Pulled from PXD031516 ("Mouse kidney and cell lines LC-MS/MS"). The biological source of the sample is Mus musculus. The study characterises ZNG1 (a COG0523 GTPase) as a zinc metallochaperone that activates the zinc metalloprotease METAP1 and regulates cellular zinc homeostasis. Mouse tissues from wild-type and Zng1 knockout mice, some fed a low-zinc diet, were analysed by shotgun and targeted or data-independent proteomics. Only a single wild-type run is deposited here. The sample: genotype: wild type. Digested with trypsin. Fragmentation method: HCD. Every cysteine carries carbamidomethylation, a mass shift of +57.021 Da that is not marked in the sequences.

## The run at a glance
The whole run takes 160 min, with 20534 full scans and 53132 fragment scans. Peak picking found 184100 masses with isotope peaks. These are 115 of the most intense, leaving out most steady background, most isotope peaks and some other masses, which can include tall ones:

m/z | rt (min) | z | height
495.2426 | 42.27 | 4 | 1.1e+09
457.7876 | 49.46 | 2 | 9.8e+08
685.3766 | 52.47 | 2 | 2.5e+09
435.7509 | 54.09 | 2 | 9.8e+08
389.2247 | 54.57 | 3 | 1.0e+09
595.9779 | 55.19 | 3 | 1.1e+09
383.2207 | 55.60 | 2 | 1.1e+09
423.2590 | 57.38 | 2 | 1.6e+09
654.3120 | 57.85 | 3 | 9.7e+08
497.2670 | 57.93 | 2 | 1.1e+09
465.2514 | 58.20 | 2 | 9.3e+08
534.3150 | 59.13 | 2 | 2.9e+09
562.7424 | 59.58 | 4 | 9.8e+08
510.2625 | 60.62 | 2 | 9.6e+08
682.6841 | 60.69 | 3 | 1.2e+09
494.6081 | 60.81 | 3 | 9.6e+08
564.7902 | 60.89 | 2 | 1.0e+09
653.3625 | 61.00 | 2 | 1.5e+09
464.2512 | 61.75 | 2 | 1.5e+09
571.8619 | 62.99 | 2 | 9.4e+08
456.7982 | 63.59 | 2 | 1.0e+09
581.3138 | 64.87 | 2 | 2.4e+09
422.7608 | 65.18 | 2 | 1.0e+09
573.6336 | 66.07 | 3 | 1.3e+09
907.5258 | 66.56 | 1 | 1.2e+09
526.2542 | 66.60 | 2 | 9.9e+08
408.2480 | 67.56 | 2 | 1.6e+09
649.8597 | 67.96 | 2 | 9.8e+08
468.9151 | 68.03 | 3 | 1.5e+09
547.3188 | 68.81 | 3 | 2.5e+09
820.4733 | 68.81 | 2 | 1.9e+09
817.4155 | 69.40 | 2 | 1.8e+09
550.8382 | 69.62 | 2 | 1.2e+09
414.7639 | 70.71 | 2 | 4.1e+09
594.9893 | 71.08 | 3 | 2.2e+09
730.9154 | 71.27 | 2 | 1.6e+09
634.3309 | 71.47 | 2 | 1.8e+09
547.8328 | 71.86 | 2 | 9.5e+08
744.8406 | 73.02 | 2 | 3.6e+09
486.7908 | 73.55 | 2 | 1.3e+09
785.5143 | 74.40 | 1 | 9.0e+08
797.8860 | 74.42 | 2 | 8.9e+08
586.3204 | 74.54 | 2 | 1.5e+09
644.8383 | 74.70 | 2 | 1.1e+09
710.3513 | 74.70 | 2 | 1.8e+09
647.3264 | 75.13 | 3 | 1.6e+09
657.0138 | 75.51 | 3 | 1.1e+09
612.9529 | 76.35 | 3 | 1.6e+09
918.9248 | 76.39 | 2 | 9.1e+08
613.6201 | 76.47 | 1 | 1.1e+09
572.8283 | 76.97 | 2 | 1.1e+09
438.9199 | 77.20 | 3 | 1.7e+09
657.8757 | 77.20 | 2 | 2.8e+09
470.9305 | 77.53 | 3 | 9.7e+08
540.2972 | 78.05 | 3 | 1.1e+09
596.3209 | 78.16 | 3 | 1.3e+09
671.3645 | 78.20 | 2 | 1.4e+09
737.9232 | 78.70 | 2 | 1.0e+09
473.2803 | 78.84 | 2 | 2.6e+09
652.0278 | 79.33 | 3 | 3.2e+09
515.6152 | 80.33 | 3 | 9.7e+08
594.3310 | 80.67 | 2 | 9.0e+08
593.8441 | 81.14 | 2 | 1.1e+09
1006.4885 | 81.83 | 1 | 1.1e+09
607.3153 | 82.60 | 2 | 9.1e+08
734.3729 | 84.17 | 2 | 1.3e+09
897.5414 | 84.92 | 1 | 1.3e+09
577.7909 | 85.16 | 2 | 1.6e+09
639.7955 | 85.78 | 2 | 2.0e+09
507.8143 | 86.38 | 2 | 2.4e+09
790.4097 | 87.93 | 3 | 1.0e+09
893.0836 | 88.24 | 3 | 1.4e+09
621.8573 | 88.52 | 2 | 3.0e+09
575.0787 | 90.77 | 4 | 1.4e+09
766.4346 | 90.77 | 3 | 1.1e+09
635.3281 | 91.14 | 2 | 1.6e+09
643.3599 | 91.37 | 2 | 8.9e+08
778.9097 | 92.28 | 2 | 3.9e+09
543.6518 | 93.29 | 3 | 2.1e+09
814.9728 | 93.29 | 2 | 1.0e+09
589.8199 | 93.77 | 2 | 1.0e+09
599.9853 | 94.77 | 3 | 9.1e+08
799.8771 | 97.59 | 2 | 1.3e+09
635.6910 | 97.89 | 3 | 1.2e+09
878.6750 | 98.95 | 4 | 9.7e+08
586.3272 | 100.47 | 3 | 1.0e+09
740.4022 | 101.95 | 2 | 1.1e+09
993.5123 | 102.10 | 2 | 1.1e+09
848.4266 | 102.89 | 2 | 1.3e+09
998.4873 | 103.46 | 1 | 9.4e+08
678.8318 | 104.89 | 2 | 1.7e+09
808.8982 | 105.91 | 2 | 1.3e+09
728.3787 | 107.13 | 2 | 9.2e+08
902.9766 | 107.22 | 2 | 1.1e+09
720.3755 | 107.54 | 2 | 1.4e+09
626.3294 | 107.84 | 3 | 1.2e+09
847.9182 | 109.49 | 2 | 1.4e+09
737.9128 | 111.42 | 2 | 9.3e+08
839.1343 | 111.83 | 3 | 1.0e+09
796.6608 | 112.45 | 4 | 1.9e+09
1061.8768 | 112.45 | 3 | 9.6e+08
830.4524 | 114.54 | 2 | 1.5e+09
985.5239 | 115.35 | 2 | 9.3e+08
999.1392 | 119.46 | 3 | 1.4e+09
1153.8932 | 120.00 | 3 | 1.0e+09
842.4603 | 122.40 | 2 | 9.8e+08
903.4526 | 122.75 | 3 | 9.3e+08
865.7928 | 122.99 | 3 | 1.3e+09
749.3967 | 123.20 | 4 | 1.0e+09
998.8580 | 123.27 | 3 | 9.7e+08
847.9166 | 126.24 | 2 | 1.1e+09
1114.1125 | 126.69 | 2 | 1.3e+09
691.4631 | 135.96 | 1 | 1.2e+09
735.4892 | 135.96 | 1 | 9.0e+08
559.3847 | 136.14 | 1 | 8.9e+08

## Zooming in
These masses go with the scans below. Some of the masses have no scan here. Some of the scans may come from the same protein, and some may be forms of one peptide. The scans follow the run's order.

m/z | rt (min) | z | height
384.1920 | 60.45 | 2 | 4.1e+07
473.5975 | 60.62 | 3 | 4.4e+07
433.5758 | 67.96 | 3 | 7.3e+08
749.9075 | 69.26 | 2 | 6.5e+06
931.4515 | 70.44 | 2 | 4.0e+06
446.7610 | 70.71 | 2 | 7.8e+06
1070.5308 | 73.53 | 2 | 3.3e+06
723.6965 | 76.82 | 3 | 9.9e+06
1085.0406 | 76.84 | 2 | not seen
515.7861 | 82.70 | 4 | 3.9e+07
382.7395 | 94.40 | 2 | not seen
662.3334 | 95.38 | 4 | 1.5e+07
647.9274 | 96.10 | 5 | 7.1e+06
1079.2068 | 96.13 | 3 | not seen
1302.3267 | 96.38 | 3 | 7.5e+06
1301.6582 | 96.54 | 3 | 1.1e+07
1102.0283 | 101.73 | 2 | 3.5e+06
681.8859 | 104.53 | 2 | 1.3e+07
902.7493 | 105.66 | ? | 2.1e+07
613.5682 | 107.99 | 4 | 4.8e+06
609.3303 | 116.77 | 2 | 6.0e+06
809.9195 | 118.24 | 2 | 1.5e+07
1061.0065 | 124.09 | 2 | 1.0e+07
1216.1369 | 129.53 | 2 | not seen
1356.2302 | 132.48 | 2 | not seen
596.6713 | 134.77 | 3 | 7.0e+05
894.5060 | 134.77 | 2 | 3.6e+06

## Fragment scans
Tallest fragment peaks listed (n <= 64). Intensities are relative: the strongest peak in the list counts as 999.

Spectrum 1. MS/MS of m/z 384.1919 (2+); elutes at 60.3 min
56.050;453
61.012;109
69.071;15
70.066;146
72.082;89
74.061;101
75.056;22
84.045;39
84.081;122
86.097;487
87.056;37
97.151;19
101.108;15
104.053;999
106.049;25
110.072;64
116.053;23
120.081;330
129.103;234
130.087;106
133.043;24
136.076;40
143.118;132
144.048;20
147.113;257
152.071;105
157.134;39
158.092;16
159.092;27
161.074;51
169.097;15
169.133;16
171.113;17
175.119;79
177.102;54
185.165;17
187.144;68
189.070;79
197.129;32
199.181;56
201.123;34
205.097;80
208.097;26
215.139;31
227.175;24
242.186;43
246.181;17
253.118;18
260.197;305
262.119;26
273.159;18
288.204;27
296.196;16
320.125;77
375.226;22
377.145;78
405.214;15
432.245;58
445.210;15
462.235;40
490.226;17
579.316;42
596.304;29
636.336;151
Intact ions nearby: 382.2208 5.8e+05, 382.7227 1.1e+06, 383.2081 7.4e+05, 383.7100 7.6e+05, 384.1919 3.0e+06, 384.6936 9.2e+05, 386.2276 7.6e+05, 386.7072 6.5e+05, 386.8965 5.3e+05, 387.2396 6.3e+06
Explained peaks: imm(M) = 104.053 | imm(L/I) = 86.097 | imm(F) = 120.081 | y2 = 260.197 | y1 = 147.113 | y1-H2O = 129.103 | y6 = 636.336 | imm(K-NH3) = 84.081 | y1-NH3 = 130.087 | int(GF) = 205.097 | b2 = 189.070 | int(GFGD) = 377.145 | int(FGD) = 320.125 | y4 = 432.245 | int(GF-CO) = 177.102 | a2 = 161.074 | y2-H2O = 242.186 | y5 = 579.316 | int(GFG) = 262.119 | y3 = 375.226 | imm(K) = 101.108
Peptide candidates:
* MGFGDLK	99%
From: Elongation factor 1-beta (Eef1b, O70251)

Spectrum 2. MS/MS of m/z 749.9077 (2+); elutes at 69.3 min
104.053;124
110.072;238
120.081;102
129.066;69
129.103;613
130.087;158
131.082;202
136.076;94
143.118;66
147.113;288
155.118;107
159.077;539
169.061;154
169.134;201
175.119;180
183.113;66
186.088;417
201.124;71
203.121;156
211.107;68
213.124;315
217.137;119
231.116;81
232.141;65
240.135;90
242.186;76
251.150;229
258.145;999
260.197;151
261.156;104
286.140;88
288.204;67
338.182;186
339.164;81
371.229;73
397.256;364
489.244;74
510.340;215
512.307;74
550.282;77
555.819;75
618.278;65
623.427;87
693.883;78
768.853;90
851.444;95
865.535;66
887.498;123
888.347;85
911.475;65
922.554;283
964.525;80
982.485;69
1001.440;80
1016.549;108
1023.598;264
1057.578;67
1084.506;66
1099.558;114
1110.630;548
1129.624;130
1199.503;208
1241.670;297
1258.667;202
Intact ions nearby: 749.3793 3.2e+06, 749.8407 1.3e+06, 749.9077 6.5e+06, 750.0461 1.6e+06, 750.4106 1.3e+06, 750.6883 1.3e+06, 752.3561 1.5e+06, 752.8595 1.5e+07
Explained peaks: b3 = 258.145 | y1-H2O = 129.103 | y10 = 1110.630 | b2 = 159.077 | y3 = 397.256 | y11 = 1241.670 | y1 = 147.113 | y8 = 922.554 | y9 = 1023.598 | imm(H) = 110.072 | int(LH) = 251.150 | y4 = 510.340 | a2 = 131.082 | y1-NH3 = 130.087 | int(VM-CO) = 203.121 | y2 = 260.197 | imm(M) = 104.053 | b3-H2O = 240.135 | y5 = 623.427 | int(VM) = 231.116 | y2-H2O = 242.186 | y10²⁺ = 555.819 | y9²⁺ = 512.307 | y7 = 865.535
Peptide candidates:
* SAVMSTGNQLLHLK	99%
From: Nesprin-2 (Syne2, Q6ZWQ0)

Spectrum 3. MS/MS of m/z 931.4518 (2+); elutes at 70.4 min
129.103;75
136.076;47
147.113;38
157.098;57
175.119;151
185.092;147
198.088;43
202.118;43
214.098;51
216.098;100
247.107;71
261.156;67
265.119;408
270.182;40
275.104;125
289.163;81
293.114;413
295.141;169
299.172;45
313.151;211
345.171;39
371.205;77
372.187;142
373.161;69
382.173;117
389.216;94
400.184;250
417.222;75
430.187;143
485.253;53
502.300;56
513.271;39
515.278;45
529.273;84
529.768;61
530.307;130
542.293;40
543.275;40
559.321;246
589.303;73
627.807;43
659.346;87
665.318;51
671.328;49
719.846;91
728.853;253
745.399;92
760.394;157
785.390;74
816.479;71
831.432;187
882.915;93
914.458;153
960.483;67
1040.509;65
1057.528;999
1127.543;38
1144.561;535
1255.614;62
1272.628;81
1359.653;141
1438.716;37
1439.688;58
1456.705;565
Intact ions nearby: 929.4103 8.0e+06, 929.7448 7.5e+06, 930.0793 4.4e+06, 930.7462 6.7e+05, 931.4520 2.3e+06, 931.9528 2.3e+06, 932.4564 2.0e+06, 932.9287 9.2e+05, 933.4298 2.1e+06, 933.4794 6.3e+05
Explained peaks: y9 = 1057.528 | y13 = 1456.705 | y10 = 1144.561 | b2 = 293.114 | a2 = 265.119 | y13²⁺ = 728.853 | int(PSQS) = 400.184 | int(PSQ) = 313.151 | y7 = 831.432 | int(PSQ-H2O) = 295.141 | y6 = 760.394 | y1 = 175.119 | int(PS) = 185.092 | y12 = 1359.653 | y4 = 530.307 | b2-H2O = 275.104 | int(SQ) = 216.098 | y13-H2O²⁺ = 719.846 | y5 = 659.346 | y9²⁺ = 529.273 | y11 = 1272.628 | y2 = 289.163 | y3 = 417.222 | y14²⁺ = 785.390 | y8 = 960.483 | y9-NH3 = 1040.509 | y11-NH3 = 1255.614 | y13-NH3 = 1439.688 | int(PS-CO) = 157.098 | y12-H2O²⁺ = 671.328 | imm(Y) = 136.076 | int(SQ-H2O) = 198.088 | y11-H2O²⁺ = 627.807 | y4-NH3 = 513.271 | y10-NH3 = 1127.543 | y13-H2O = 1438.716
Peptide candidates:
* EYLPSQSPEATELQNR	99%
From: Nesprin-2 (Syne2, Q6ZWQ0)

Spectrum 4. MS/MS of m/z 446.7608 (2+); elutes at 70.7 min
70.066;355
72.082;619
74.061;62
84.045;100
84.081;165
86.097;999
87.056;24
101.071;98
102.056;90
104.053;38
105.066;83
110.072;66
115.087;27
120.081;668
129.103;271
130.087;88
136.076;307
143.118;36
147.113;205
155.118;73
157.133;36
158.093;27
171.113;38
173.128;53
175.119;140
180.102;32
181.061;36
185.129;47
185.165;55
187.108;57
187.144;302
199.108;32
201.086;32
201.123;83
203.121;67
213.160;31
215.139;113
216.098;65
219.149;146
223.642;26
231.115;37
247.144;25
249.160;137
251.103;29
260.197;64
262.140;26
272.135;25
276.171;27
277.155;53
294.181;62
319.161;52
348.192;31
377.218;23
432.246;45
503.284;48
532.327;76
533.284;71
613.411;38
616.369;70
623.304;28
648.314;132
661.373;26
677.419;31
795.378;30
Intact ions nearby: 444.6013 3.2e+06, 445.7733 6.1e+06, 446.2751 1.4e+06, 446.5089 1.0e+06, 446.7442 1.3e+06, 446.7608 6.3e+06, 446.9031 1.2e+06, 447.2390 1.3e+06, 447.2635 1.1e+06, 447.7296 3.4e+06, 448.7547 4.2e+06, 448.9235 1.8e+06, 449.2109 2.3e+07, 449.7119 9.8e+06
Explained peaks: imm(L/I) = 86.097 | imm(Y) = 136.076 | y1-H2O = 129.103 | y1 = 147.113 | imm(K-NH3) = 84.081 | a2 = 249.160 | y1-NH3 = 130.087 | y6 = 616.369 | b2 = 277.155 | y3 = 319.161 | y5 = 503.284 | y4 = 432.246 | int(YLA) = 348.192 | y2 = 262.140
Peptide candidates:
* LYLALGDK	99%
From: Nesprin-2 (Syne2, Q6ZWQ0)

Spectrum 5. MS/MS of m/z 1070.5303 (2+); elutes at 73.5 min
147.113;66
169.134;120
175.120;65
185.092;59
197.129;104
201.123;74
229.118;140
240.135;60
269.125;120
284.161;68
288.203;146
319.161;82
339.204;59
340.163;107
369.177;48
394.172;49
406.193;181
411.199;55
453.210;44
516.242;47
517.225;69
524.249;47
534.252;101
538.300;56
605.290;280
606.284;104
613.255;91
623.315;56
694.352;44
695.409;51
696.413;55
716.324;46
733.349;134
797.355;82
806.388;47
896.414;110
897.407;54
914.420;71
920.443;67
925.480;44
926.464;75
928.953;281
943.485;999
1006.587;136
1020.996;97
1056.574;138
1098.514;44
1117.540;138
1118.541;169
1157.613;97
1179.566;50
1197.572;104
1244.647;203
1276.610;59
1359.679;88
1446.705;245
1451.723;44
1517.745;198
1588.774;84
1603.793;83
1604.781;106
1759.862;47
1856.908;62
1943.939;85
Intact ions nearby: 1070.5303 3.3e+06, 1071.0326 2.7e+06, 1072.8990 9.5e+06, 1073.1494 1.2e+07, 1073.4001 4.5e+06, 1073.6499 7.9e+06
Explained peaks: y9 = 943.485 | y19²⁺ = 928.953 | y6 = 605.290 | y14 = 1446.705 | y12 = 1244.647 | y15 = 1517.745 | y4 = 406.193 | y10 = 1056.574 | y7 = 733.349 | a2 = 169.134 | int(PGN) = 269.125 | b10 = 896.414 | int(PGNA) = 340.163 | b13 = 1197.572 | b2 = 197.129 | b7-NH3 = 606.284 | y5 = 534.252 | y21²⁺ = 1020.996 | y11 = 1157.613 | y13 = 1359.679 | y20 = 1943.939 | y16 = 1588.774 | y3 = 319.161 | y9-NH3 = 926.464 | y5-NH3 = 517.225 | b3 = 284.161 | y19-NH3²⁺ = 920.443 | y1 = 147.113 | y19 = 1856.908 | int(PS) = 185.092 | int(PLQ) = 339.204 | b14-H2O = 1276.610 | int(PLQAQ) = 538.300 | b7 = 623.315 | int(PGNAA) = 411.199 | b13-H2O = 1179.566 | y18 = 1759.862 | y5-H2O = 516.242 | int(PSPGNA) = 524.249 | y7-NH3 = 716.324 | b8 = 694.352 | int(PSPGN) = 453.210 | y9-H2O = 925.480
Peptide candidates:
* VPSPGNAASDSTLPLQAQSGDK	99%
From: Nesprin-2 (Syne2, Q6ZWQ0)

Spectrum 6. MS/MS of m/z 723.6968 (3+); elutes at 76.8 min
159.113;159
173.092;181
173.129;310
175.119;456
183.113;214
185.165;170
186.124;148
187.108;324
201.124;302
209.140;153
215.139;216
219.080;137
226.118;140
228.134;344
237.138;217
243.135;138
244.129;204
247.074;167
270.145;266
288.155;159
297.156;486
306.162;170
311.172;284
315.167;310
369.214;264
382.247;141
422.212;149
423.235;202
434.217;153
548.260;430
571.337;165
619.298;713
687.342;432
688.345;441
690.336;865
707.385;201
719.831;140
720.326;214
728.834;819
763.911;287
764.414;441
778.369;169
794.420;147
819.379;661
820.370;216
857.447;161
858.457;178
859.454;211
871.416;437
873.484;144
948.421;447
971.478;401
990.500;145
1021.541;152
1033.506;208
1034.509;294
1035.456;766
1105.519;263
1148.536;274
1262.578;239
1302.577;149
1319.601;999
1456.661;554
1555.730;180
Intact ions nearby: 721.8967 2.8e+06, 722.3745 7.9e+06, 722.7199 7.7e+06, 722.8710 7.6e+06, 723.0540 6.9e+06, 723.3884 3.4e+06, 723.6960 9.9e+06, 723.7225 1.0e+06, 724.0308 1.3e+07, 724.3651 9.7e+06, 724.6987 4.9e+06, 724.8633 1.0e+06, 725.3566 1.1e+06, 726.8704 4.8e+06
Explained peaks: y12 = 1319.601 | y6 = 690.336 | y13²⁺ = 728.834 | y9 = 1035.456 | y5 = 619.298 | y7 = 819.379 | y13 = 1456.661 | b4-H2O = 297.156 | y1 = 175.119 | y8 = 948.421 | y16²⁺ = 871.416 | y4 = 548.260 | y18²⁺ = 971.478 | b3 = 228.134 | int(VS) = 187.108 | int(SI-CO) = 173.129 | b4 = 315.167 | int(SI) = 201.124 | y10 = 1148.536 | int(SIS-H2O) = 270.145 | y11 = 1262.578 | int(SI-H2O) = 183.113 | y13-NH3²⁺ = 720.326 | int(GVS) = 244.129 | int(SVVH) = 423.235 | y14 = 1555.730 | y2 = 306.162 | y14²⁺ = 778.369 | int(SIS) = 288.155 | int(VS-CO) = 159.113 | y3 = 434.217 | b11 = 1021.541 | y12-NH3 = 1302.577 | int(HGNL) = 422.212 | int(GVS-H2O) = 226.118 | y13-H2O²⁺ = 719.831
Peptide candidates:
* AGVSISVVHGNLSEEAANQMR	99%
From: Oxygen-dependent coproporphyrinogen-III oxidase, mitochondrial (Cpox, P36552)

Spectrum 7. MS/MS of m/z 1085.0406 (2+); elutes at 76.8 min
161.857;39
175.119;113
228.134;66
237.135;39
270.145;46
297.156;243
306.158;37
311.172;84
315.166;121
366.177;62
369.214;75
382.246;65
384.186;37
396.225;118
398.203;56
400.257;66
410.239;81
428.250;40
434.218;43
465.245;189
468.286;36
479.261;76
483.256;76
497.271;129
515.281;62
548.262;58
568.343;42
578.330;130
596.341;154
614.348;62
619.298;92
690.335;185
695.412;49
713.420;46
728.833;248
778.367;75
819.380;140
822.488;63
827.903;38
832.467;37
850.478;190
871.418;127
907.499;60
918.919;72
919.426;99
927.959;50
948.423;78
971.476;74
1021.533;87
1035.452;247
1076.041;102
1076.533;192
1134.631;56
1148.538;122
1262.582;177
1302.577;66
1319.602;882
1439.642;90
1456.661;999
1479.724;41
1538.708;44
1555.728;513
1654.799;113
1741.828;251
Same neutral mass as scan 6, at another charge and at about the same time. Shared peaks include scan 6's y11, y12, y13, y13²⁺, y14, y14²⁺, y16²⁺ and y18²⁺.
Explained peaks: y13 = 1456.661 | y12 = 1319.602 | y14 = 1555.728 | y16 = 1741.828 | y13²⁺ = 728.833 | y9 = 1035.452 | b4-H2O = 297.156 | parent-NH3²⁺ = 1076.533 | b9 = 850.478 | y6 = 690.335 | y11 = 1262.582 | b7-H2O = 596.341 | y7 = 819.380 | b6-H2O = 497.271 | y16²⁺ = 871.418 | y10 = 1148.538 | b4 = 315.166 | y1 = 175.119 | y15 = 1654.799 | parent-H2O²⁺ = 1076.041 | y5 = 619.298 | y13-NH3 = 1439.642 | b11 = 1021.533 | b5-H2O = 410.239 | y8 = 948.423 | y14²⁺ = 778.367 | y18²⁺ = 971.476 | a5 = 400.257 | y12-NH3 = 1302.577 | b3 = 228.134 | a9 = 822.488 | b6 = 515.281 | b7 = 614.348 | b10 = 907.499 | y4 = 548.262 | b12 = 1134.631 | y17²⁺ = 927.959 | b8-H2O = 695.412 | b8 = 713.420 | y14-NH3 = 1538.708 | y3 = 434.218 | b5 = 428.250 | int(VH) = 237.135 | y15²⁺ = 827.903 | b9-H2O = 832.467 | y2 = 306.158
Peptide candidates:
* AGVSISVVHGNLSEEAANQMR	99%
From: Oxygen-dependent coproporphyrinogen-III oxidase, mitochondrial (Cpox, P36552)

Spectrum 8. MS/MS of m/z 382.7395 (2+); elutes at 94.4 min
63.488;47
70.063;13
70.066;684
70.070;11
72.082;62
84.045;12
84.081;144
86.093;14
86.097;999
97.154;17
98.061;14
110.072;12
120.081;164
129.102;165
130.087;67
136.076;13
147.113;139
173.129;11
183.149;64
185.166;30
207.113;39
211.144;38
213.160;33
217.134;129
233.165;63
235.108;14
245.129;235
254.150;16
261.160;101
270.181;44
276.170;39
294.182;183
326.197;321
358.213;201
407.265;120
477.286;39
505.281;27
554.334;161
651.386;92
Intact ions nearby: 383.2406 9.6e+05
Explained peaks: imm(L/I) = 86.097 | b4 = 358.213 | y1-H2O = 129.102 | imm(F) = 120.081 | imm(K-NH3) = 84.081 | y1 = 147.113 | y3 = 407.265 | y1-NH3 = 130.087 | a5 = 477.286 | b5 = 505.281 | b3-NH3 = 254.150
Peptide candidates:
* KAASFLK	40%
From: Serine/threonine-protein kinase RIO3 (Riok3, Q9DBU3), if the peptide is right

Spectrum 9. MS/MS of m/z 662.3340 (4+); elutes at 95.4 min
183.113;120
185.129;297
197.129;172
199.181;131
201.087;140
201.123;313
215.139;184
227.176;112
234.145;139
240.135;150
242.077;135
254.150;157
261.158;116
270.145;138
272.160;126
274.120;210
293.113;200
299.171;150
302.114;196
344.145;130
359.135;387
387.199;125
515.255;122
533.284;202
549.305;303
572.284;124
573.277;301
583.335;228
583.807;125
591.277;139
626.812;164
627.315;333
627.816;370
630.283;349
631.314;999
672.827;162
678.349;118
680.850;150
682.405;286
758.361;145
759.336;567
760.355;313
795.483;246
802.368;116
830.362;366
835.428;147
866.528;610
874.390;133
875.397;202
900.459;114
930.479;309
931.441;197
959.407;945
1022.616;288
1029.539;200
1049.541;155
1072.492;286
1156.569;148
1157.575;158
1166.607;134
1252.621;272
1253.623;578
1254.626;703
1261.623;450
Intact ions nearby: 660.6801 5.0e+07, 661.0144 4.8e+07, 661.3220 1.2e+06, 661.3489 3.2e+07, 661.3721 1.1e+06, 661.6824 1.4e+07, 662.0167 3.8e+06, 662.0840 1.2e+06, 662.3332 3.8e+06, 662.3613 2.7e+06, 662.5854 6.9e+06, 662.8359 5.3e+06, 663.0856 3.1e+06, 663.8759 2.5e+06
Explained peaks: y11²⁺ = 631.314 | b8 = 959.407 | y11 = 1261.623 | int(DGW) = 359.135 | b7 = 830.362 | b5 = 630.283 | y5 = 549.305 | b9 = 1072.492 | y9 = 1049.541 | y12²⁺ = 680.850 | y2 = 234.145 | b3 = 387.199 | b4 = 515.255 | y6 = 678.349 | a7 = 802.368 | y16-NH3²⁺ = 900.459
Peptide candidates:
* RETQDEAELLTVPDGWKEPAFSK	99%
From: KRR1 small subunit processome component homolog (Krr1, Q8BGA5)

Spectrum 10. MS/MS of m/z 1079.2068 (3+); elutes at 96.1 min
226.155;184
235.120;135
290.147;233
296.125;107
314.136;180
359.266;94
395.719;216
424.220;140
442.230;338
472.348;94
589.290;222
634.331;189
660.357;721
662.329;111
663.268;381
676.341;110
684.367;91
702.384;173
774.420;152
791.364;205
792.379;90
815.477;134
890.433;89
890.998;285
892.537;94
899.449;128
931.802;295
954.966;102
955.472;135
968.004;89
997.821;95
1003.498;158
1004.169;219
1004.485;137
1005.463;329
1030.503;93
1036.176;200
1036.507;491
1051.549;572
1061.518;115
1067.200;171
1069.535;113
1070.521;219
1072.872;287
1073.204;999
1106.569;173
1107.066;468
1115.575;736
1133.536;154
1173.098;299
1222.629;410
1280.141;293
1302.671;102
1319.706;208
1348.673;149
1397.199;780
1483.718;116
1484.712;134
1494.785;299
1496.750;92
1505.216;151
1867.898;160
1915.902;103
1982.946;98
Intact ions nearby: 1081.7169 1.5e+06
Explained peaks: parent-NH3³⁺ = 1073.204 | y25²⁺ = 1397.199 | y20²⁺ = 1115.575 | y11²⁺ = 660.357 | y19²⁺ = 1051.549 | y28³⁺ M+1 = 1036.507 | y20-NH3²⁺ = 1107.066 | y22²⁺ = 1222.629 | b4 = 442.230 | b9 = 1005.463 | y21²⁺ = 1173.098 | y23²⁺ = 1280.141 | parent-H2O³⁺ = 1072.872 | y6²⁺ = 395.719 | y11 = 1319.706 | b7 = 791.364 | y28³⁺ = 1036.176 | y5 = 634.331 | b2 = 226.155 | int(PSE) = 314.136 | y20-H2O²⁺ = 1106.569 | y8-NH3 = 1003.498 | b10 = 1133.536 | y13²⁺ = 774.420 | y27²⁺ = 1505.216 | y24²⁺ = 1348.673 | b4-H2O = 424.220 | int(PH) = 235.120 | b6 = 676.341 | int(PSE-H2O) = 296.125 | b18 = 1915.902 | y11-NH3 = 1302.671 | b8 = 890.433
Peptide candidates:
* KPSEPHDVDQPAGLSELDSVLTERPQFSR isolated at M+1	90%
From: Nesprin-2 (Syne2, Q6ZWQ0)

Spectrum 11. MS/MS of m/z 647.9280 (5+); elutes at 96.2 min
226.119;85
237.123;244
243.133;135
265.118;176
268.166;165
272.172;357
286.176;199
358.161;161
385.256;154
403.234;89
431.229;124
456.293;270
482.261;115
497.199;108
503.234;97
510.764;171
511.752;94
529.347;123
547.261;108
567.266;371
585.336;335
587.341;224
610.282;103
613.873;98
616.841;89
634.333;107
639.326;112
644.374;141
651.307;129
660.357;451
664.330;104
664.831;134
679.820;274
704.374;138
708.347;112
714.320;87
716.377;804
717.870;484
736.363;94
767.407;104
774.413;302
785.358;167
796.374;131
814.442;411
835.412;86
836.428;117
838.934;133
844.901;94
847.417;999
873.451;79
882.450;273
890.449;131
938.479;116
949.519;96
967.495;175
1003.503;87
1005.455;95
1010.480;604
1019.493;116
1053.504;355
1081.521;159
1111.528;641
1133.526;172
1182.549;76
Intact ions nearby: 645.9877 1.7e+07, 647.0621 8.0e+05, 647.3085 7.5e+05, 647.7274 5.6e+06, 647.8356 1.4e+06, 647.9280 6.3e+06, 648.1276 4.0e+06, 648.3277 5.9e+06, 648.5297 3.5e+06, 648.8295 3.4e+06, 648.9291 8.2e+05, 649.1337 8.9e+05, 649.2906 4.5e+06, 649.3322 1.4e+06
Explained peaks: y12²⁺ = 717.870 | y11²⁺ = 660.357 | b10²⁺ = 567.266 | y13²⁺ = 774.413 | b13²⁺ = 679.820 | y15²⁺ = 882.450 | y17²⁺ = 967.495 | b10 = 1133.526 | y8²⁺ = 510.764 | int(ELD) = 358.161 | y14²⁺ = 838.934 | b12²⁺ = 651.307 | y5 = 634.333 | b9²⁺ = 503.234 | b9 = 1005.455 | b14²⁺ = 736.363 | y10²⁺ = 616.841 | y8-NH3 = 1003.503 | b6³⁺ = 226.119 | y15-H2O²⁺ = 873.451
Peptide candidates:
* KPSEPHDVDQPAGLSELDSVLTERPQFSR isolated at M+1	99%
From: Nesprin-2 (Syne2, Q6ZWQ0)

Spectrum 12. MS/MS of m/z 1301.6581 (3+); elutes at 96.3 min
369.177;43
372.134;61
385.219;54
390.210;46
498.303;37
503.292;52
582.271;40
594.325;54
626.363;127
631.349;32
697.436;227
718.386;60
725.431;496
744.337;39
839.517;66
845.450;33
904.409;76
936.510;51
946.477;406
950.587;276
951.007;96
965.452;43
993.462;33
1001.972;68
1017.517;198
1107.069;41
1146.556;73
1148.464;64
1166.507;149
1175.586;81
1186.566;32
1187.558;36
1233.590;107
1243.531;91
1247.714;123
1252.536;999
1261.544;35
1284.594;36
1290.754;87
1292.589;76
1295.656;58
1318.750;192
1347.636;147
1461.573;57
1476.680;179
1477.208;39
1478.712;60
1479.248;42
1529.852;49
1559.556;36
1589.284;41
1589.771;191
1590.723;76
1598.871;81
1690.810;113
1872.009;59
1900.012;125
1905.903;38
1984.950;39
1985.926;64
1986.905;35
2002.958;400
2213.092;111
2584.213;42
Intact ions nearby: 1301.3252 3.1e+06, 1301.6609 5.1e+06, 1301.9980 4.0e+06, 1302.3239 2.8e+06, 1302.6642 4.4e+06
Explained peaks: b6 = 725.431 | y8 = 946.477 | y18 = 2002.958 | b8 = 950.587 | a6 = 697.436 | y9 = 1017.517 | b12 = 1318.750 | y14 = 1589.771 | y13 = 1476.680 | y12 = 1347.636 | b5 = 626.363 | b17 = 1900.012 | b11 = 1247.714 | y15 = 1690.810 | y20 = 2213.092 | y11 = 1233.590 | a12 = 1290.754 | y10 = 1146.556 | y18²⁺ = 1001.972 | y18-NH3 = 1985.926 | int(PNC) = 372.134 | y6 = 718.386 | a17 = 1872.009 | parent-NH3³⁺ = 1295.656 | int(PKPAEA) = 594.325 | b3 = 385.219 | y4 = 503.292 | b14 = 1529.852 | y3 = 390.210 | int(PAEA) = 369.177 | y23 = 2584.213 | y29²⁺ = 1589.284 | int(PNCPL) = 582.271 | y18-H2O = 1984.950 | y17 = 1905.903 | b4 = 498.303 | y18-NH3²⁺ = 993.462 | b15²⁺ = 845.450 | y5 = 631.349
Peptide candidates:
* RVEIQVPKPAEAPNCPLPSQTLENSEAPMSQLQSR isolated at M+1	99%
From: Septin-9 (Septin9, Q80UG5)

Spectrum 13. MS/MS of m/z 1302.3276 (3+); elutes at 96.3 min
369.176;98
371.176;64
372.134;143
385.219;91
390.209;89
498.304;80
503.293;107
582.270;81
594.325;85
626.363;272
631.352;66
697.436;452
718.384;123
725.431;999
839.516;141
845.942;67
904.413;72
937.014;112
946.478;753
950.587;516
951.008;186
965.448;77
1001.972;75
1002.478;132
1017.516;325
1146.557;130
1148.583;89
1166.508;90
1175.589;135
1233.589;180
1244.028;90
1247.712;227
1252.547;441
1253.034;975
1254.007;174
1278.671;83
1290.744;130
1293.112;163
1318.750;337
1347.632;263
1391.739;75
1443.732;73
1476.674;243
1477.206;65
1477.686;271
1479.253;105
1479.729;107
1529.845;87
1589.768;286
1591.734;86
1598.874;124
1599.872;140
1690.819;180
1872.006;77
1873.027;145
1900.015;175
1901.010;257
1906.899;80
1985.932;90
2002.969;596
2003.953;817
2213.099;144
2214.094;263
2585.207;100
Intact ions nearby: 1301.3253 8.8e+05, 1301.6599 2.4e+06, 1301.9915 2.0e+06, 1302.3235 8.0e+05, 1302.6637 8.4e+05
Explained peaks: b6 = 725.431 | y8 = 946.478 | y18 = 2002.969 | b8 = 950.587 | a6 = 697.436 | b12 = 1318.750 | y9 = 1017.516 | y14 = 1589.768 | b5 = 626.363 | y13 M+1 = 1477.686 | y12 = 1347.632 | b17 = 1901.010 | y13 = 1476.674 | b11 = 1247.712 | b17²⁺ = 951.008 | y15 = 1690.819 | y11 = 1233.589 | y23²⁺ = 1293.112 | y18²⁺ M+1 = 1002.478 | y10 = 1146.557 | y6 = 718.384 | y4 = 503.293 | b27²⁺ = 1479.253 | y23 = 2585.207 | int(PAEA) = 369.176 | b3 = 385.219 | y18-NH3 = 1985.932 | y3 = 390.209 | b21-H2O²⁺ = 1148.583 | int(PKPAEA) = 594.325 | b23²⁺ = 1278.671 | b4 = 498.304 | y18²⁺ = 1001.972 | b26²⁺ = 1443.732 | b15²⁺ = 845.942 | y5 = 631.352 | y27²⁺ = 1477.206 | int(CPL) = 371.176
Peptide candidates:
* RVEIQVPKPAEAPN[Deamidated]CPLPSQTLENSEAPMSQLQSR isolated at M+2	65%
* RVEIQVPKPAEAPNCPLPSQ[Deamidated]TLENSEAPMSQLQSR isolated at M+2	20%
From: Septin-9 (Septin9, Q80UG5)

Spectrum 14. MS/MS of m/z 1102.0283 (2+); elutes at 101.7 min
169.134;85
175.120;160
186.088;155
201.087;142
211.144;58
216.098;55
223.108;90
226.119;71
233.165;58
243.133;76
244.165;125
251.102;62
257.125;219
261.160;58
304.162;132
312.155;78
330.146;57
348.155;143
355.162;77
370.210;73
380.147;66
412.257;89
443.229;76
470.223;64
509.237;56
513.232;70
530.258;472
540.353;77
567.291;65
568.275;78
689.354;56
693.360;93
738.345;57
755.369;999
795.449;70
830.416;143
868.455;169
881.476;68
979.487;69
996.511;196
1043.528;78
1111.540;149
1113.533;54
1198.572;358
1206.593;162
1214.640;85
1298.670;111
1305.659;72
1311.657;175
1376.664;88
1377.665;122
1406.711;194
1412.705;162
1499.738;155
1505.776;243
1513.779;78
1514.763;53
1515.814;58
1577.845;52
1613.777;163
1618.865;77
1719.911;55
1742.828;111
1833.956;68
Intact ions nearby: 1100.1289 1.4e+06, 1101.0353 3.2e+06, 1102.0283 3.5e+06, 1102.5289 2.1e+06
Explained peaks: y6 = 755.369 | y4 = 530.258 | y10 = 1198.572 | y8 = 996.511 | y11 = 1311.657 | y7 = 868.455 | y14 = 1613.777 | y12 = 1412.705 | y1 = 175.120 | y13 = 1499.738 | y9 = 1111.540 | b3 = 348.155 | b2 = 201.087 | y2 = 304.162 | y15 = 1742.828 | int(QPE) = 355.162 | b4-H2O = 443.229 | int(LE) = 243.133 | int(PQ) = 226.119 | y4-NH3 = 513.232 | y8-NH3 = 979.487 | int(LP) = 211.144 | int(FL) = 261.160 | int(FL-CO) = 233.165 | y6-NH3 = 738.345 | b3-H2O = 330.146
Peptide candidates:
* EAFLENSTLSDQLPQPEER	99%
From: Nesprin-2 (Syne2, Q6ZWQ0)

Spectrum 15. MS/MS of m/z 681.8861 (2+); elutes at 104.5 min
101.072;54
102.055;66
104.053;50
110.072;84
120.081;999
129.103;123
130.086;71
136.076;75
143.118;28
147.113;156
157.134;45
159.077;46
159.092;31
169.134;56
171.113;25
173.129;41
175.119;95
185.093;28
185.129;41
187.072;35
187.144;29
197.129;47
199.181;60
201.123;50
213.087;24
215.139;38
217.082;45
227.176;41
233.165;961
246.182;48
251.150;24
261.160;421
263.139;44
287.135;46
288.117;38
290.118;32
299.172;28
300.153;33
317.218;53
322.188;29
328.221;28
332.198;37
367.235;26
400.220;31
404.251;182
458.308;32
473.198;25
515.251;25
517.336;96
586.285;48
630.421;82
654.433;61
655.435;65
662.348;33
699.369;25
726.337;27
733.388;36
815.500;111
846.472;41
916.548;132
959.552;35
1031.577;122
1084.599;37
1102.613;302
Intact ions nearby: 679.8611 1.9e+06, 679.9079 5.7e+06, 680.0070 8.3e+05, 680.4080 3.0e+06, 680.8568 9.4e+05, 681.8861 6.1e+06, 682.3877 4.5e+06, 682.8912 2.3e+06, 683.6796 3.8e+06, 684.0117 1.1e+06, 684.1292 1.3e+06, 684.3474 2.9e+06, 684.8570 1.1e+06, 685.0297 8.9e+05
Explained peaks: imm(F) = 120.081 | a2 = 233.165 | b2 = 261.160 | y11 = 1102.613 | y4 = 404.251 | y1 = 147.113 | y9 = 916.548 | y1-H2O = 129.103 | y10 = 1031.577 | y8 = 815.500 | y5 = 517.336 | y6 = 630.421 | y1-NH3 = 130.086 | int(LL-CO) = 199.181 | imm(Q) = 101.072 | y3 = 317.218 | int(LS) = 201.123 | y2 = 246.182 | int(TGQ) = 287.135 | int(TG) = 159.077 | int(LA-CO) = 157.134 | int(DT) = 217.082 | int(LS-CO) = 173.129 | int(LA) = 185.129 | int(LL) = 227.176 | int(ADT) = 288.117 | y11-H2O = 1084.599 | b3 = 332.198 | int(AD) = 187.072 | int(LAD) = 300.153 | int(TGQL) = 400.220 | int(AV-CO) = 143.118 | int(GQL) = 299.172 | int(AV) = 171.113
Peptide candidates:
* FLADTGQLLSAVK	99%
From: a variant or close relative of Nesprin-2 (Syne2, Q6ZWQ0)

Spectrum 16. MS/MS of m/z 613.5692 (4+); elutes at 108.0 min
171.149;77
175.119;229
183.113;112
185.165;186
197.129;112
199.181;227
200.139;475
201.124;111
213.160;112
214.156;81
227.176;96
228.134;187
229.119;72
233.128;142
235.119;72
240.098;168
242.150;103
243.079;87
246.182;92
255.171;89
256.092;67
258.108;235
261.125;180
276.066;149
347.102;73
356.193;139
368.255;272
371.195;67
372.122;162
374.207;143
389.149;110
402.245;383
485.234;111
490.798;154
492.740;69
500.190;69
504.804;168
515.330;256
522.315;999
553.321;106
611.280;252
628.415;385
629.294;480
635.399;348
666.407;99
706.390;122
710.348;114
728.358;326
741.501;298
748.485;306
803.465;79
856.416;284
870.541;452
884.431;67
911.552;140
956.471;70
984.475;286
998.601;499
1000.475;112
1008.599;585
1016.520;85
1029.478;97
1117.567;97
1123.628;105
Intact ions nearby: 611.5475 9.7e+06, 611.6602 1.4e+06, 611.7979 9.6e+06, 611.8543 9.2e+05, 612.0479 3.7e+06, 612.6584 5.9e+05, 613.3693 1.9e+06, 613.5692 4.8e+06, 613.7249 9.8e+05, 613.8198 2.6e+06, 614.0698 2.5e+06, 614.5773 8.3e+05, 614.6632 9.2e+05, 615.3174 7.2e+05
Explained peaks: y4 = 522.315 | y8 = 1008.599 | b5 = 629.294 | y5 = 635.399 | b6 = 728.358 | y6 = 748.485 | b8 = 984.475 | b7 = 856.416 | b5-H2O = 611.280 | y1 = 175.119 | y8²⁺ = 504.804 | int(PYL) = 374.207 | y7 = 911.552 | b6-H2O = 710.348 | y9 = 1123.628 | int(ACD) = 347.102 | b16-H2O²⁺ = 956.471 | b8²⁺ = 492.740
Peptide candidates:
* EDRIDVQQLACDPYLLPHIR	99%
From: Serine/threonine-protein kinase tousled-like 2 (Tlk2, O55047)
Probable second peptide in the scan: NLQEILIGAVR, charge 2, m/z 613.37; its peaks: b2 = 228.134 | b3 = 356.193 | y4 = 402.245 | b4 = 485.234 | y5 = 515.330 | y6 = 628.415 | y7 = 741.501 | y8 = 870.541 | y9 = 998.601

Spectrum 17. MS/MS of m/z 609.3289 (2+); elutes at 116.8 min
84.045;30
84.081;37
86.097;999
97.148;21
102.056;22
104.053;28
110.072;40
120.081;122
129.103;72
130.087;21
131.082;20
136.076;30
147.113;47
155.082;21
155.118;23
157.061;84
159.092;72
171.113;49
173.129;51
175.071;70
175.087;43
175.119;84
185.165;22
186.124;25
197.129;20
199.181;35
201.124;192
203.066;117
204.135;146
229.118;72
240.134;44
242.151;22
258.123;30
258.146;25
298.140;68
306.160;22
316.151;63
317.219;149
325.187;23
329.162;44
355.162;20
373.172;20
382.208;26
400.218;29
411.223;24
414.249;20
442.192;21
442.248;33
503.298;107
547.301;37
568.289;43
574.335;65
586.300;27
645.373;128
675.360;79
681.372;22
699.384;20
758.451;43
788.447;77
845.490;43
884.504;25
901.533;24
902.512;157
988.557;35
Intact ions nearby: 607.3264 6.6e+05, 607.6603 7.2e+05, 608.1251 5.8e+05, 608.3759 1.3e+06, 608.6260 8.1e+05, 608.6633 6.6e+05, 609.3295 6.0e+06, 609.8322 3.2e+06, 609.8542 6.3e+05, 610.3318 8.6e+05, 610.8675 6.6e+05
Explained peaks: imm(L/I) = 86.097 | int(SI) = 201.124 | y9 = 902.512 | y3 = 317.219 | y2 = 204.135 | y6 = 645.373 | b2 = 203.066 | y4 = 503.298 | y1-H2O = 129.103 | imm(W) = 159.092 | a2 = 175.071 | b3-H2O = 298.140 | y5 = 574.335 | b3 = 316.151 | int(SI-CO) = 173.129 | int(IG) = 171.113 | y1 = 147.113 | int(IGS-H2O) = 240.134 | int(AAW) = 329.162 | y8 = 845.490 | y7 = 758.451 | imm(K-NH3) = 84.081 | int(IAAW) = 442.248 | int(AW) = 258.123 | y9-H2O = 884.504 | y2-H2O = 186.124 | int(IGS) = 258.146 | y1-NH3 = 130.087 | b5-H2O = 442.192 | b4 = 373.172 | b4-H2O = 355.162
Peptide candidates:
* SDIGSIAAWLGK	99%
From: Nesprin-2 (Syne2, Q6ZWQ0)
Probable second peptide in the scan: DLSLLQIQMR, charge 2, m/z 608.84; its peaks: y1 = 175.119 | b2 = 229.118 | y2 = 306.160 | y4 = 547.301 | y5 = 675.360 | y6 = 788.447 | y7 = 901.533 | y8 = 988.557

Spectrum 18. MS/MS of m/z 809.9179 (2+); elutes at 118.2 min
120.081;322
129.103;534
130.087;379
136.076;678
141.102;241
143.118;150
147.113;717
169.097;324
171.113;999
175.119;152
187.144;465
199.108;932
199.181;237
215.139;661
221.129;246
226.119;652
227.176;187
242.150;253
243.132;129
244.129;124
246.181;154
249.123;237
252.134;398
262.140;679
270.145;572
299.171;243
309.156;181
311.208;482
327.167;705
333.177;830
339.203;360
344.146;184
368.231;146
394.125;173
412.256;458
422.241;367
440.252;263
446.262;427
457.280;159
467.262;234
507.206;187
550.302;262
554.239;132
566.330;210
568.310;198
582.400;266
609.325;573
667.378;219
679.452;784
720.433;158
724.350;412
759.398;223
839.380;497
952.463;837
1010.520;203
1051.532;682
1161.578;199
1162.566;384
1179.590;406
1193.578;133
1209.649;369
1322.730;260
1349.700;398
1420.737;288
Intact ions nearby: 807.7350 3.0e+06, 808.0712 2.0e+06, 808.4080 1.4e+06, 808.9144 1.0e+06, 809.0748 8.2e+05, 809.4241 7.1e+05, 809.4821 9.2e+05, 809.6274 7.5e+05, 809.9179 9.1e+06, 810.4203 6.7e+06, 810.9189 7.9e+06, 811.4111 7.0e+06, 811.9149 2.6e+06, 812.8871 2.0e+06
Explained peaks: a2 = 171.113 | b2 = 199.108 | y8 = 952.463 | y3 = 333.177 | y1 = 147.113 | b4 = 327.167 | y9 = 1051.532 | y2 = 262.140 | imm(Y) = 136.076 | int(PAG) = 226.119 | y5 = 609.325 | b3 = 270.145 | y1-H2O = 129.103 | y7 = 839.380 | a5 = 412.256 | y4 = 446.262 | y6 = 724.350 | y10 = 1179.590 | y12 = 1349.700 | b3-H2O = 252.134 | y10-NH3 = 1162.566 | y1-NH3 = 130.087 | b5-H2O = 422.241 | int(PAGL) = 339.203 | int(PA) = 169.097 | y13 = 1420.737 | b5 = 440.252 | b6-H2O = 550.302 | a3 = 242.150 | a4 = 299.171 | int(PA-CO) = 141.102 | int(PAGLQ) = 467.262 | y14²⁺ = 759.398 | b7 = 667.378 | int(PAGLQV) = 566.330 | b10 = 1010.520 | y10-H2O = 1161.578 | b6 = 568.310 | int(LN[Deamidated]DY) = 507.206 | int(LN[Deamidated]D) = 344.146 | b4-H2O = 309.156 | int(N[Deamidated]DY) = 394.125 | y2-H2O = 244.129
Peptide candidates:
* TPAGLQVLN[Deamidated]DYLADK	99%
From: Elongation factor 1-beta (Eef1b, O70251)

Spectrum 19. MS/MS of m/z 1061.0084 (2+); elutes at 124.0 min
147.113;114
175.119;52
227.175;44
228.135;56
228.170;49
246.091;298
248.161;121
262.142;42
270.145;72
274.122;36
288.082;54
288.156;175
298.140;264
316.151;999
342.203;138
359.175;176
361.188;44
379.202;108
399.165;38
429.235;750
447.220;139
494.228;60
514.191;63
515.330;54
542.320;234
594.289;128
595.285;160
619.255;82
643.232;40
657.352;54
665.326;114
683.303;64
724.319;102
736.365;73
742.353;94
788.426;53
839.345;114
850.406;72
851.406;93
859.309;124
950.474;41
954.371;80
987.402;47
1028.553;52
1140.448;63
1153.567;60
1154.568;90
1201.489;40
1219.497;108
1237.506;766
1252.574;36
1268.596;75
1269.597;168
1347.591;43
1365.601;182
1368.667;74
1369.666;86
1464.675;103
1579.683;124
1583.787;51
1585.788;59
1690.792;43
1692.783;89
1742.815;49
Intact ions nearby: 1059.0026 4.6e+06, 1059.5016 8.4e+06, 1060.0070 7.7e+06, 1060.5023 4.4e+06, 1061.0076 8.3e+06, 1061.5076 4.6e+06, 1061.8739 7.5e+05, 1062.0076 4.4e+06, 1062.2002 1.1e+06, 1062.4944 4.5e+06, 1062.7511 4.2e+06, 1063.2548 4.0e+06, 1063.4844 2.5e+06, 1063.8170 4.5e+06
Explained peaks: b3 = 316.151 | y10 = 1237.506 | b4 = 429.235 | b3-H2O = 298.140 | b5 = 542.320 | y11 = 1365.601 | a3 = 288.156 | int(LLD) = 342.203 | y13 = 1579.683 | y2 = 248.161 | y1 = 147.113 | y7 = 839.345 | y3 = 379.202 | y10-H2O = 1219.497 | y12 = 1464.675 | y6 = 724.319 | y14 = 1692.783 | y10²⁺ = 619.255 | y8 = 954.371 | y11²⁺ = 683.303 | int(PWDD) = 514.191 | y9 = 1140.448 | y4 = 494.228 | b6 = 657.352 | int(VK) = 228.170 | b15 = 1742.815 | y3-H2O = 361.188 | int(IL) = 227.175 | y11-H2O = 1347.591 | int(PWDDE) = 643.232 | int(PWD) = 399.165
Peptide candidates:
* [Formyl]-SSILLDVKPWDDETDMTK	90%
From: Elongation factor 1-beta (Eef1b, O70251)

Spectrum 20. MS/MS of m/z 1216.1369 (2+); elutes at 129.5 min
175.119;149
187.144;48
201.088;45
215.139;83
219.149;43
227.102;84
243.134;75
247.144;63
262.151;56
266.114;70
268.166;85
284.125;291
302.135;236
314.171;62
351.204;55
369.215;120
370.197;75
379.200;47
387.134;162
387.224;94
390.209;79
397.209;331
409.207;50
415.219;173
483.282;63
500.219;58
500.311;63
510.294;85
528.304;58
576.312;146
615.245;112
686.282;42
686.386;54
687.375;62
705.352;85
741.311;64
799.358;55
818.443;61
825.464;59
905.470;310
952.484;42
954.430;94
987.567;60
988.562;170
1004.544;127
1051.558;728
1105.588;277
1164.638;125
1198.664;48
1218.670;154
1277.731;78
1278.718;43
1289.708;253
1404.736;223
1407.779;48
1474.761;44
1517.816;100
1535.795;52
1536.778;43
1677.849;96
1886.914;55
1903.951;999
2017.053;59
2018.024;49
Explained peaks: y17 = 1903.951 | b4-H2O = 397.209 | y8 = 905.470 | b3-H2O = 284.125 | y10 = 1105.588 | y12 = 1289.708 | b3 = 302.135 | y13 = 1404.736 | b4 = 415.219 | int(PEC) = 387.134 | y11 = 1218.670 | y1 = 175.119 | y5 = 576.312 | y9 = 1004.544 | int(PECID) = 615.245 | y14 = 1517.816 | y15 = 1677.849 | a4 = 387.224 | y6 = 705.352 | b5-H2O = 510.294 | int(PE) = 227.102 | int(TL) = 215.139 | y3 = 390.209 | int(LE) = 243.134 | a5 = 500.311 | y7 = 818.443 | int(LPEC) = 500.219 | b5 = 528.304 | y2 = 262.151 | y17-NH3 = 1886.914 | int(TL-CO) = 187.144 | b2 = 201.088 | y17²⁺ = 952.484 | int(PECIDA) = 686.282
Peptide candidates:
* EATLLPECIDALTVSLESVQSR	90%
From: Nesprin-2 (Syne2, Q6ZWQ0)

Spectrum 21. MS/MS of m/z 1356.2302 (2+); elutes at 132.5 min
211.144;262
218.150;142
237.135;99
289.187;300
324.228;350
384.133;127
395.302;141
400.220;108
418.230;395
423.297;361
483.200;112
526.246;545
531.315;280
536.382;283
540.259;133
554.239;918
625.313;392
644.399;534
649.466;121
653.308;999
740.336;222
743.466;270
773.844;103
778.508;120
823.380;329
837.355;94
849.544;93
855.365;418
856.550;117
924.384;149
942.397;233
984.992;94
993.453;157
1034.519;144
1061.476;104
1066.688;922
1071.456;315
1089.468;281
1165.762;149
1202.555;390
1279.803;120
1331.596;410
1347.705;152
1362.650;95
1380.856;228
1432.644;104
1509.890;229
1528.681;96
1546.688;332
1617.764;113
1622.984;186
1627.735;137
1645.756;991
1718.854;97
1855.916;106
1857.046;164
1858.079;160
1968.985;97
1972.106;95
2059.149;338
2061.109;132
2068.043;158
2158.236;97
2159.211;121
Explained peaks: b6 = 653.308 | b15 = 1645.756 | y10 = 1066.688 | b5 = 554.239 | a5 = 526.246 | y6 = 644.399 | b8 = 855.365 | b12 = 1331.596 | y4 = 418.230 | a6 = 625.313 | b11 = 1202.555 | int(VPLL) = 423.297 | int(PLL) = 324.228 | y19 = 2059.149 | b14 = 1546.688 | b15²⁺ = 823.380 | b10-H2O = 1071.456 | y3 = 289.187 | int(PLLVL) = 536.382 | b10 = 1089.468 | y5 = 531.315 | y7 = 743.466 | int(PL) = 211.144 | b9 = 942.397 | y14 = 1509.890 | y13 = 1380.856 | b7 = 740.336 | y15 = 1622.984 | b19 = 2068.043 | parent-NH3²⁺ = 1347.705 | b9-H2O = 924.384 | y11 = 1165.762 | b19²⁺ = 1034.519 | y2 = 218.150 | b15-H2O = 1627.735 | int(MDH) = 384.133 | int(PLLVLI) = 649.466 | y12 = 1279.803 | y8 = 856.550 | a15 = 1617.764 | int(VMDH) = 483.200 | y4-H2O = 400.220 | a10 = 1061.476 | b13 = 1432.644 | b14²⁺ = 773.844 | int(HV) = 237.135 | b18 = 1968.985 | b14-H2O = 1528.681 | y18 = 1972.106 | b8-H2O = 837.355 | b18²⁺ = 984.992
Peptide candidates:
* AVMDHVSDSFLETNVPLLVLIEAAK	90%
From: Catenin alpha-1 (Ctnna1, P26231)

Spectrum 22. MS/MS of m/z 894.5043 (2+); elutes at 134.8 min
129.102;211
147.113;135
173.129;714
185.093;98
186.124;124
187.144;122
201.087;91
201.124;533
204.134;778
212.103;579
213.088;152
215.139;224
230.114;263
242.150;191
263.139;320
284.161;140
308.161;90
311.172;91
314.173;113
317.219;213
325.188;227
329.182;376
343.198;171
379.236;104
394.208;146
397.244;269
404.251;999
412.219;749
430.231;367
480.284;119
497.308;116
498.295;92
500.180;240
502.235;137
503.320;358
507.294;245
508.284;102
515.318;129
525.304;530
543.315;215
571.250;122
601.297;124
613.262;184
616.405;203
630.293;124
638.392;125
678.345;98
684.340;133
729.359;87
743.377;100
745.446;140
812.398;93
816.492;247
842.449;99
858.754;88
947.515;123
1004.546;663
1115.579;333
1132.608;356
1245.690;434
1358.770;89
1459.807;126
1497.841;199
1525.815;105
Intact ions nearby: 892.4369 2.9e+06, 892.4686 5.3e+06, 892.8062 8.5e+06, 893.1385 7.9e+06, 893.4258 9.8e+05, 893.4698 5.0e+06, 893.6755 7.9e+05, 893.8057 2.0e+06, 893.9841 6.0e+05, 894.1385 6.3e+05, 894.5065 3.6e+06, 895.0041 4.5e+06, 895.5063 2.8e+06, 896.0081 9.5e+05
Explained peaks: y4 = 404.251 | y2 = 204.134 | b4-H2O = 412.219 | a2 = 173.129 | y10 = 1004.546 | int(QT-H2O) = 212.103 | b2 = 201.124 | b5-H2O = 525.304 | y12 = 1245.690 | b3 = 329.182 | b4 = 430.231 | y5 = 503.320 | y11 = 1132.608 | y11-NH3 = 1115.579 | int(QT) = 230.114 | int(LQT-H2O) = 325.188 | int(TL) = 215.139 | b5 = 543.315 | y3 = 317.219 | y1-H2O = 129.102 | y6 = 616.405 | int(LQ) = 242.150 | int(LQT) = 343.198 | y7 = 745.446 | y1 = 147.113 | a5 = 515.318 | b6-H2O = 638.392 | y2-H2O = 186.124 | int(TL-CO) = 187.144 | int(AEL) = 314.173 | b3-H2O = 311.172 | int(AE) = 201.087 | y13 = 1358.770
Peptide candidates:
* SLQTLLQGMAELVSIGK	99%
From: Nesprin-2 (Syne2, Q6ZWQ0)

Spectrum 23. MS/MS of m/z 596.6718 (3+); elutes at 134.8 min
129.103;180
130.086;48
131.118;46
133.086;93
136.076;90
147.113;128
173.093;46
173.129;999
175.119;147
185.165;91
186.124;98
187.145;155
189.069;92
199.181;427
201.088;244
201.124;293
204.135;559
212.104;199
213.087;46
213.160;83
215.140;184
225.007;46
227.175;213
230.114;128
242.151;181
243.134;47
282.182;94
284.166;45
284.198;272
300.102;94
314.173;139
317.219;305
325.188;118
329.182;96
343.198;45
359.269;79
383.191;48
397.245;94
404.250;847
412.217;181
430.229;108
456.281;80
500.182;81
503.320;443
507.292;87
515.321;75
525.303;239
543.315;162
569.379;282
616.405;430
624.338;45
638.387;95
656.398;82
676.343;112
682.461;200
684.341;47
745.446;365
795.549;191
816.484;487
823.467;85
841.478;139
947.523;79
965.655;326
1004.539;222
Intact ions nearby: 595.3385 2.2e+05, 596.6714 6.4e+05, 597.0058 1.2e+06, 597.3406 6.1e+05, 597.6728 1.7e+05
Same neutral mass as scan 22, at another charge and at about the same time. Recurring here: scan 22's y1, y2, y3, y4, y5, y6, y7 and y10.
Explained peaks: a2 = 173.129 | y4 = 404.250 | y2 = 204.135 | y8 = 816.484 | y5 = 503.320 | y6 = 616.405 | int(LL-CO) = 199.181 | y7 = 745.446 | y3 = 317.219 | b2 = 201.124 | int(AE) = 201.088 | b5-H2O = 525.303 | y10 = 1004.539 | int(LL) = 227.175 | int(QT-H2O) = 212.104 | int(TL) = 215.140 | b4-H2O = 412.217 | int(LQ) = 242.151 | y1-H2O = 129.103 | b5 = 543.315 | int(TL-CO) = 187.145 | int(AEL) = 314.173 | b8 = 841.478 | y1 = 147.113 | int(QT) = 230.114 | int(LQT-H2O) = 325.188 | b4 = 430.229 | y2-H2O = 186.124 | b3 = 329.182 | b6-H2O = 638.387 | int(GM) = 189.069 | int(LV-CO) = 185.165 | b8-H2O = 823.467 | int(LV) = 213.160 | b6 = 656.398 | int(LQTL) = 456.281 | y9 = 947.523 | a5 = 515.321 | y1-NH3 = 130.086 | int(EL) = 243.134 | int(AE-CO) = 173.093 | int(LQT) = 343.198
Peptide candidates:
* SLQTLLQGMAELVSIGK	99%
From: Nesprin-2 (Syne2, Q6ZWQ0)

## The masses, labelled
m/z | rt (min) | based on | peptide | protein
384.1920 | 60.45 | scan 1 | MGFGDLK | Eef1b
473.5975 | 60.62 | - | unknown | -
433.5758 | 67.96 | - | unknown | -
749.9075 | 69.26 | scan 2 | SAVMSTGNQLLHLK | Syne2
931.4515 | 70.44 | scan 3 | EYLPSQSPEATELQNR | Syne2
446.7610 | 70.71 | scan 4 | LYLALGDK | Syne2
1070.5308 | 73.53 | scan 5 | VPSPGNAASDSTLPLQAQSGDK | Syne2
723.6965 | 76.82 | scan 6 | AGVSISVVHGNLSEEAANQMR | Cpox
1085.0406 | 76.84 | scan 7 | AGVSISVVHGNLSEEAANQMR | Cpox
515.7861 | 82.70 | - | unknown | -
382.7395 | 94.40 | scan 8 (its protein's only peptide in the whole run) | KAASFLK (only a guess) | Riok3, if the peptide is right (rests on one peptide)
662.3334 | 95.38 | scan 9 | RETQDEAELLTVPDGWKEPAFSK | Krr1
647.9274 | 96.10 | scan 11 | KPSEPHDVDQPAGLSELDSVLTERPQFSR isolated at M+1 | Syne2
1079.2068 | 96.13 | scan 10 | KPSEPHDVDQPAGLSELDSVLTERPQFSR isolated at M+1 | Syne2
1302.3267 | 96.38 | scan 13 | RVEIQVPKPAEAPN[Deamidated]CPLPSQTLENSEAPMSQLQSR isolated at M+2 (uncertain) | Septin9
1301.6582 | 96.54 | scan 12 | RVEIQVPKPAEAPNCPLPSQTLENSEAPMSQLQSR isolated at M+1 | Septin9
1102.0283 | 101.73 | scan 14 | EAFLENSTLSDQLPQPEER | Syne2
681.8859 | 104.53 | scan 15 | FLADTGQLLSAVK | a variant or close relative of Syne2
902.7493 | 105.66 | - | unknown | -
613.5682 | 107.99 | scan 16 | EDRIDVQQLACDPYLLPHIR | Tlk2
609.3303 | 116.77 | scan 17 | SDIGSIAAWLGK | Syne2
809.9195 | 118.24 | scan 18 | TPAGLQVLN[Deamidated]DYLADK | Eef1b
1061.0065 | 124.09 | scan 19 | [Formyl]-SSILLDVKPWDDETDMTK | Eef1b
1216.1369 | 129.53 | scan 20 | EATLLPECIDALTVSLESVQSR | Syne2
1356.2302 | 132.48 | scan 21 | AVMDHVSDSFLETNVPLLVLIEAAK | Ctnna1
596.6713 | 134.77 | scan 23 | SLQTLLQGMAELVSIGK | Syne2
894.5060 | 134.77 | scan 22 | SLQTLLQGMAELVSIGK | Syne2

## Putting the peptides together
- Scans 1, 18 and 19: 3 peptides of Elongation factor 1-beta (Eef1b, O70251). These scans cover residues 1-22 and 140-157 of its 225 residues.
- Scans 2, 3, 4, 5, 10, 11, 14, 15, 17, 20, 22 and 23: 10 peptides of Nesprin-2 (Syne2, Q6ZWQ0) or of its close relatives.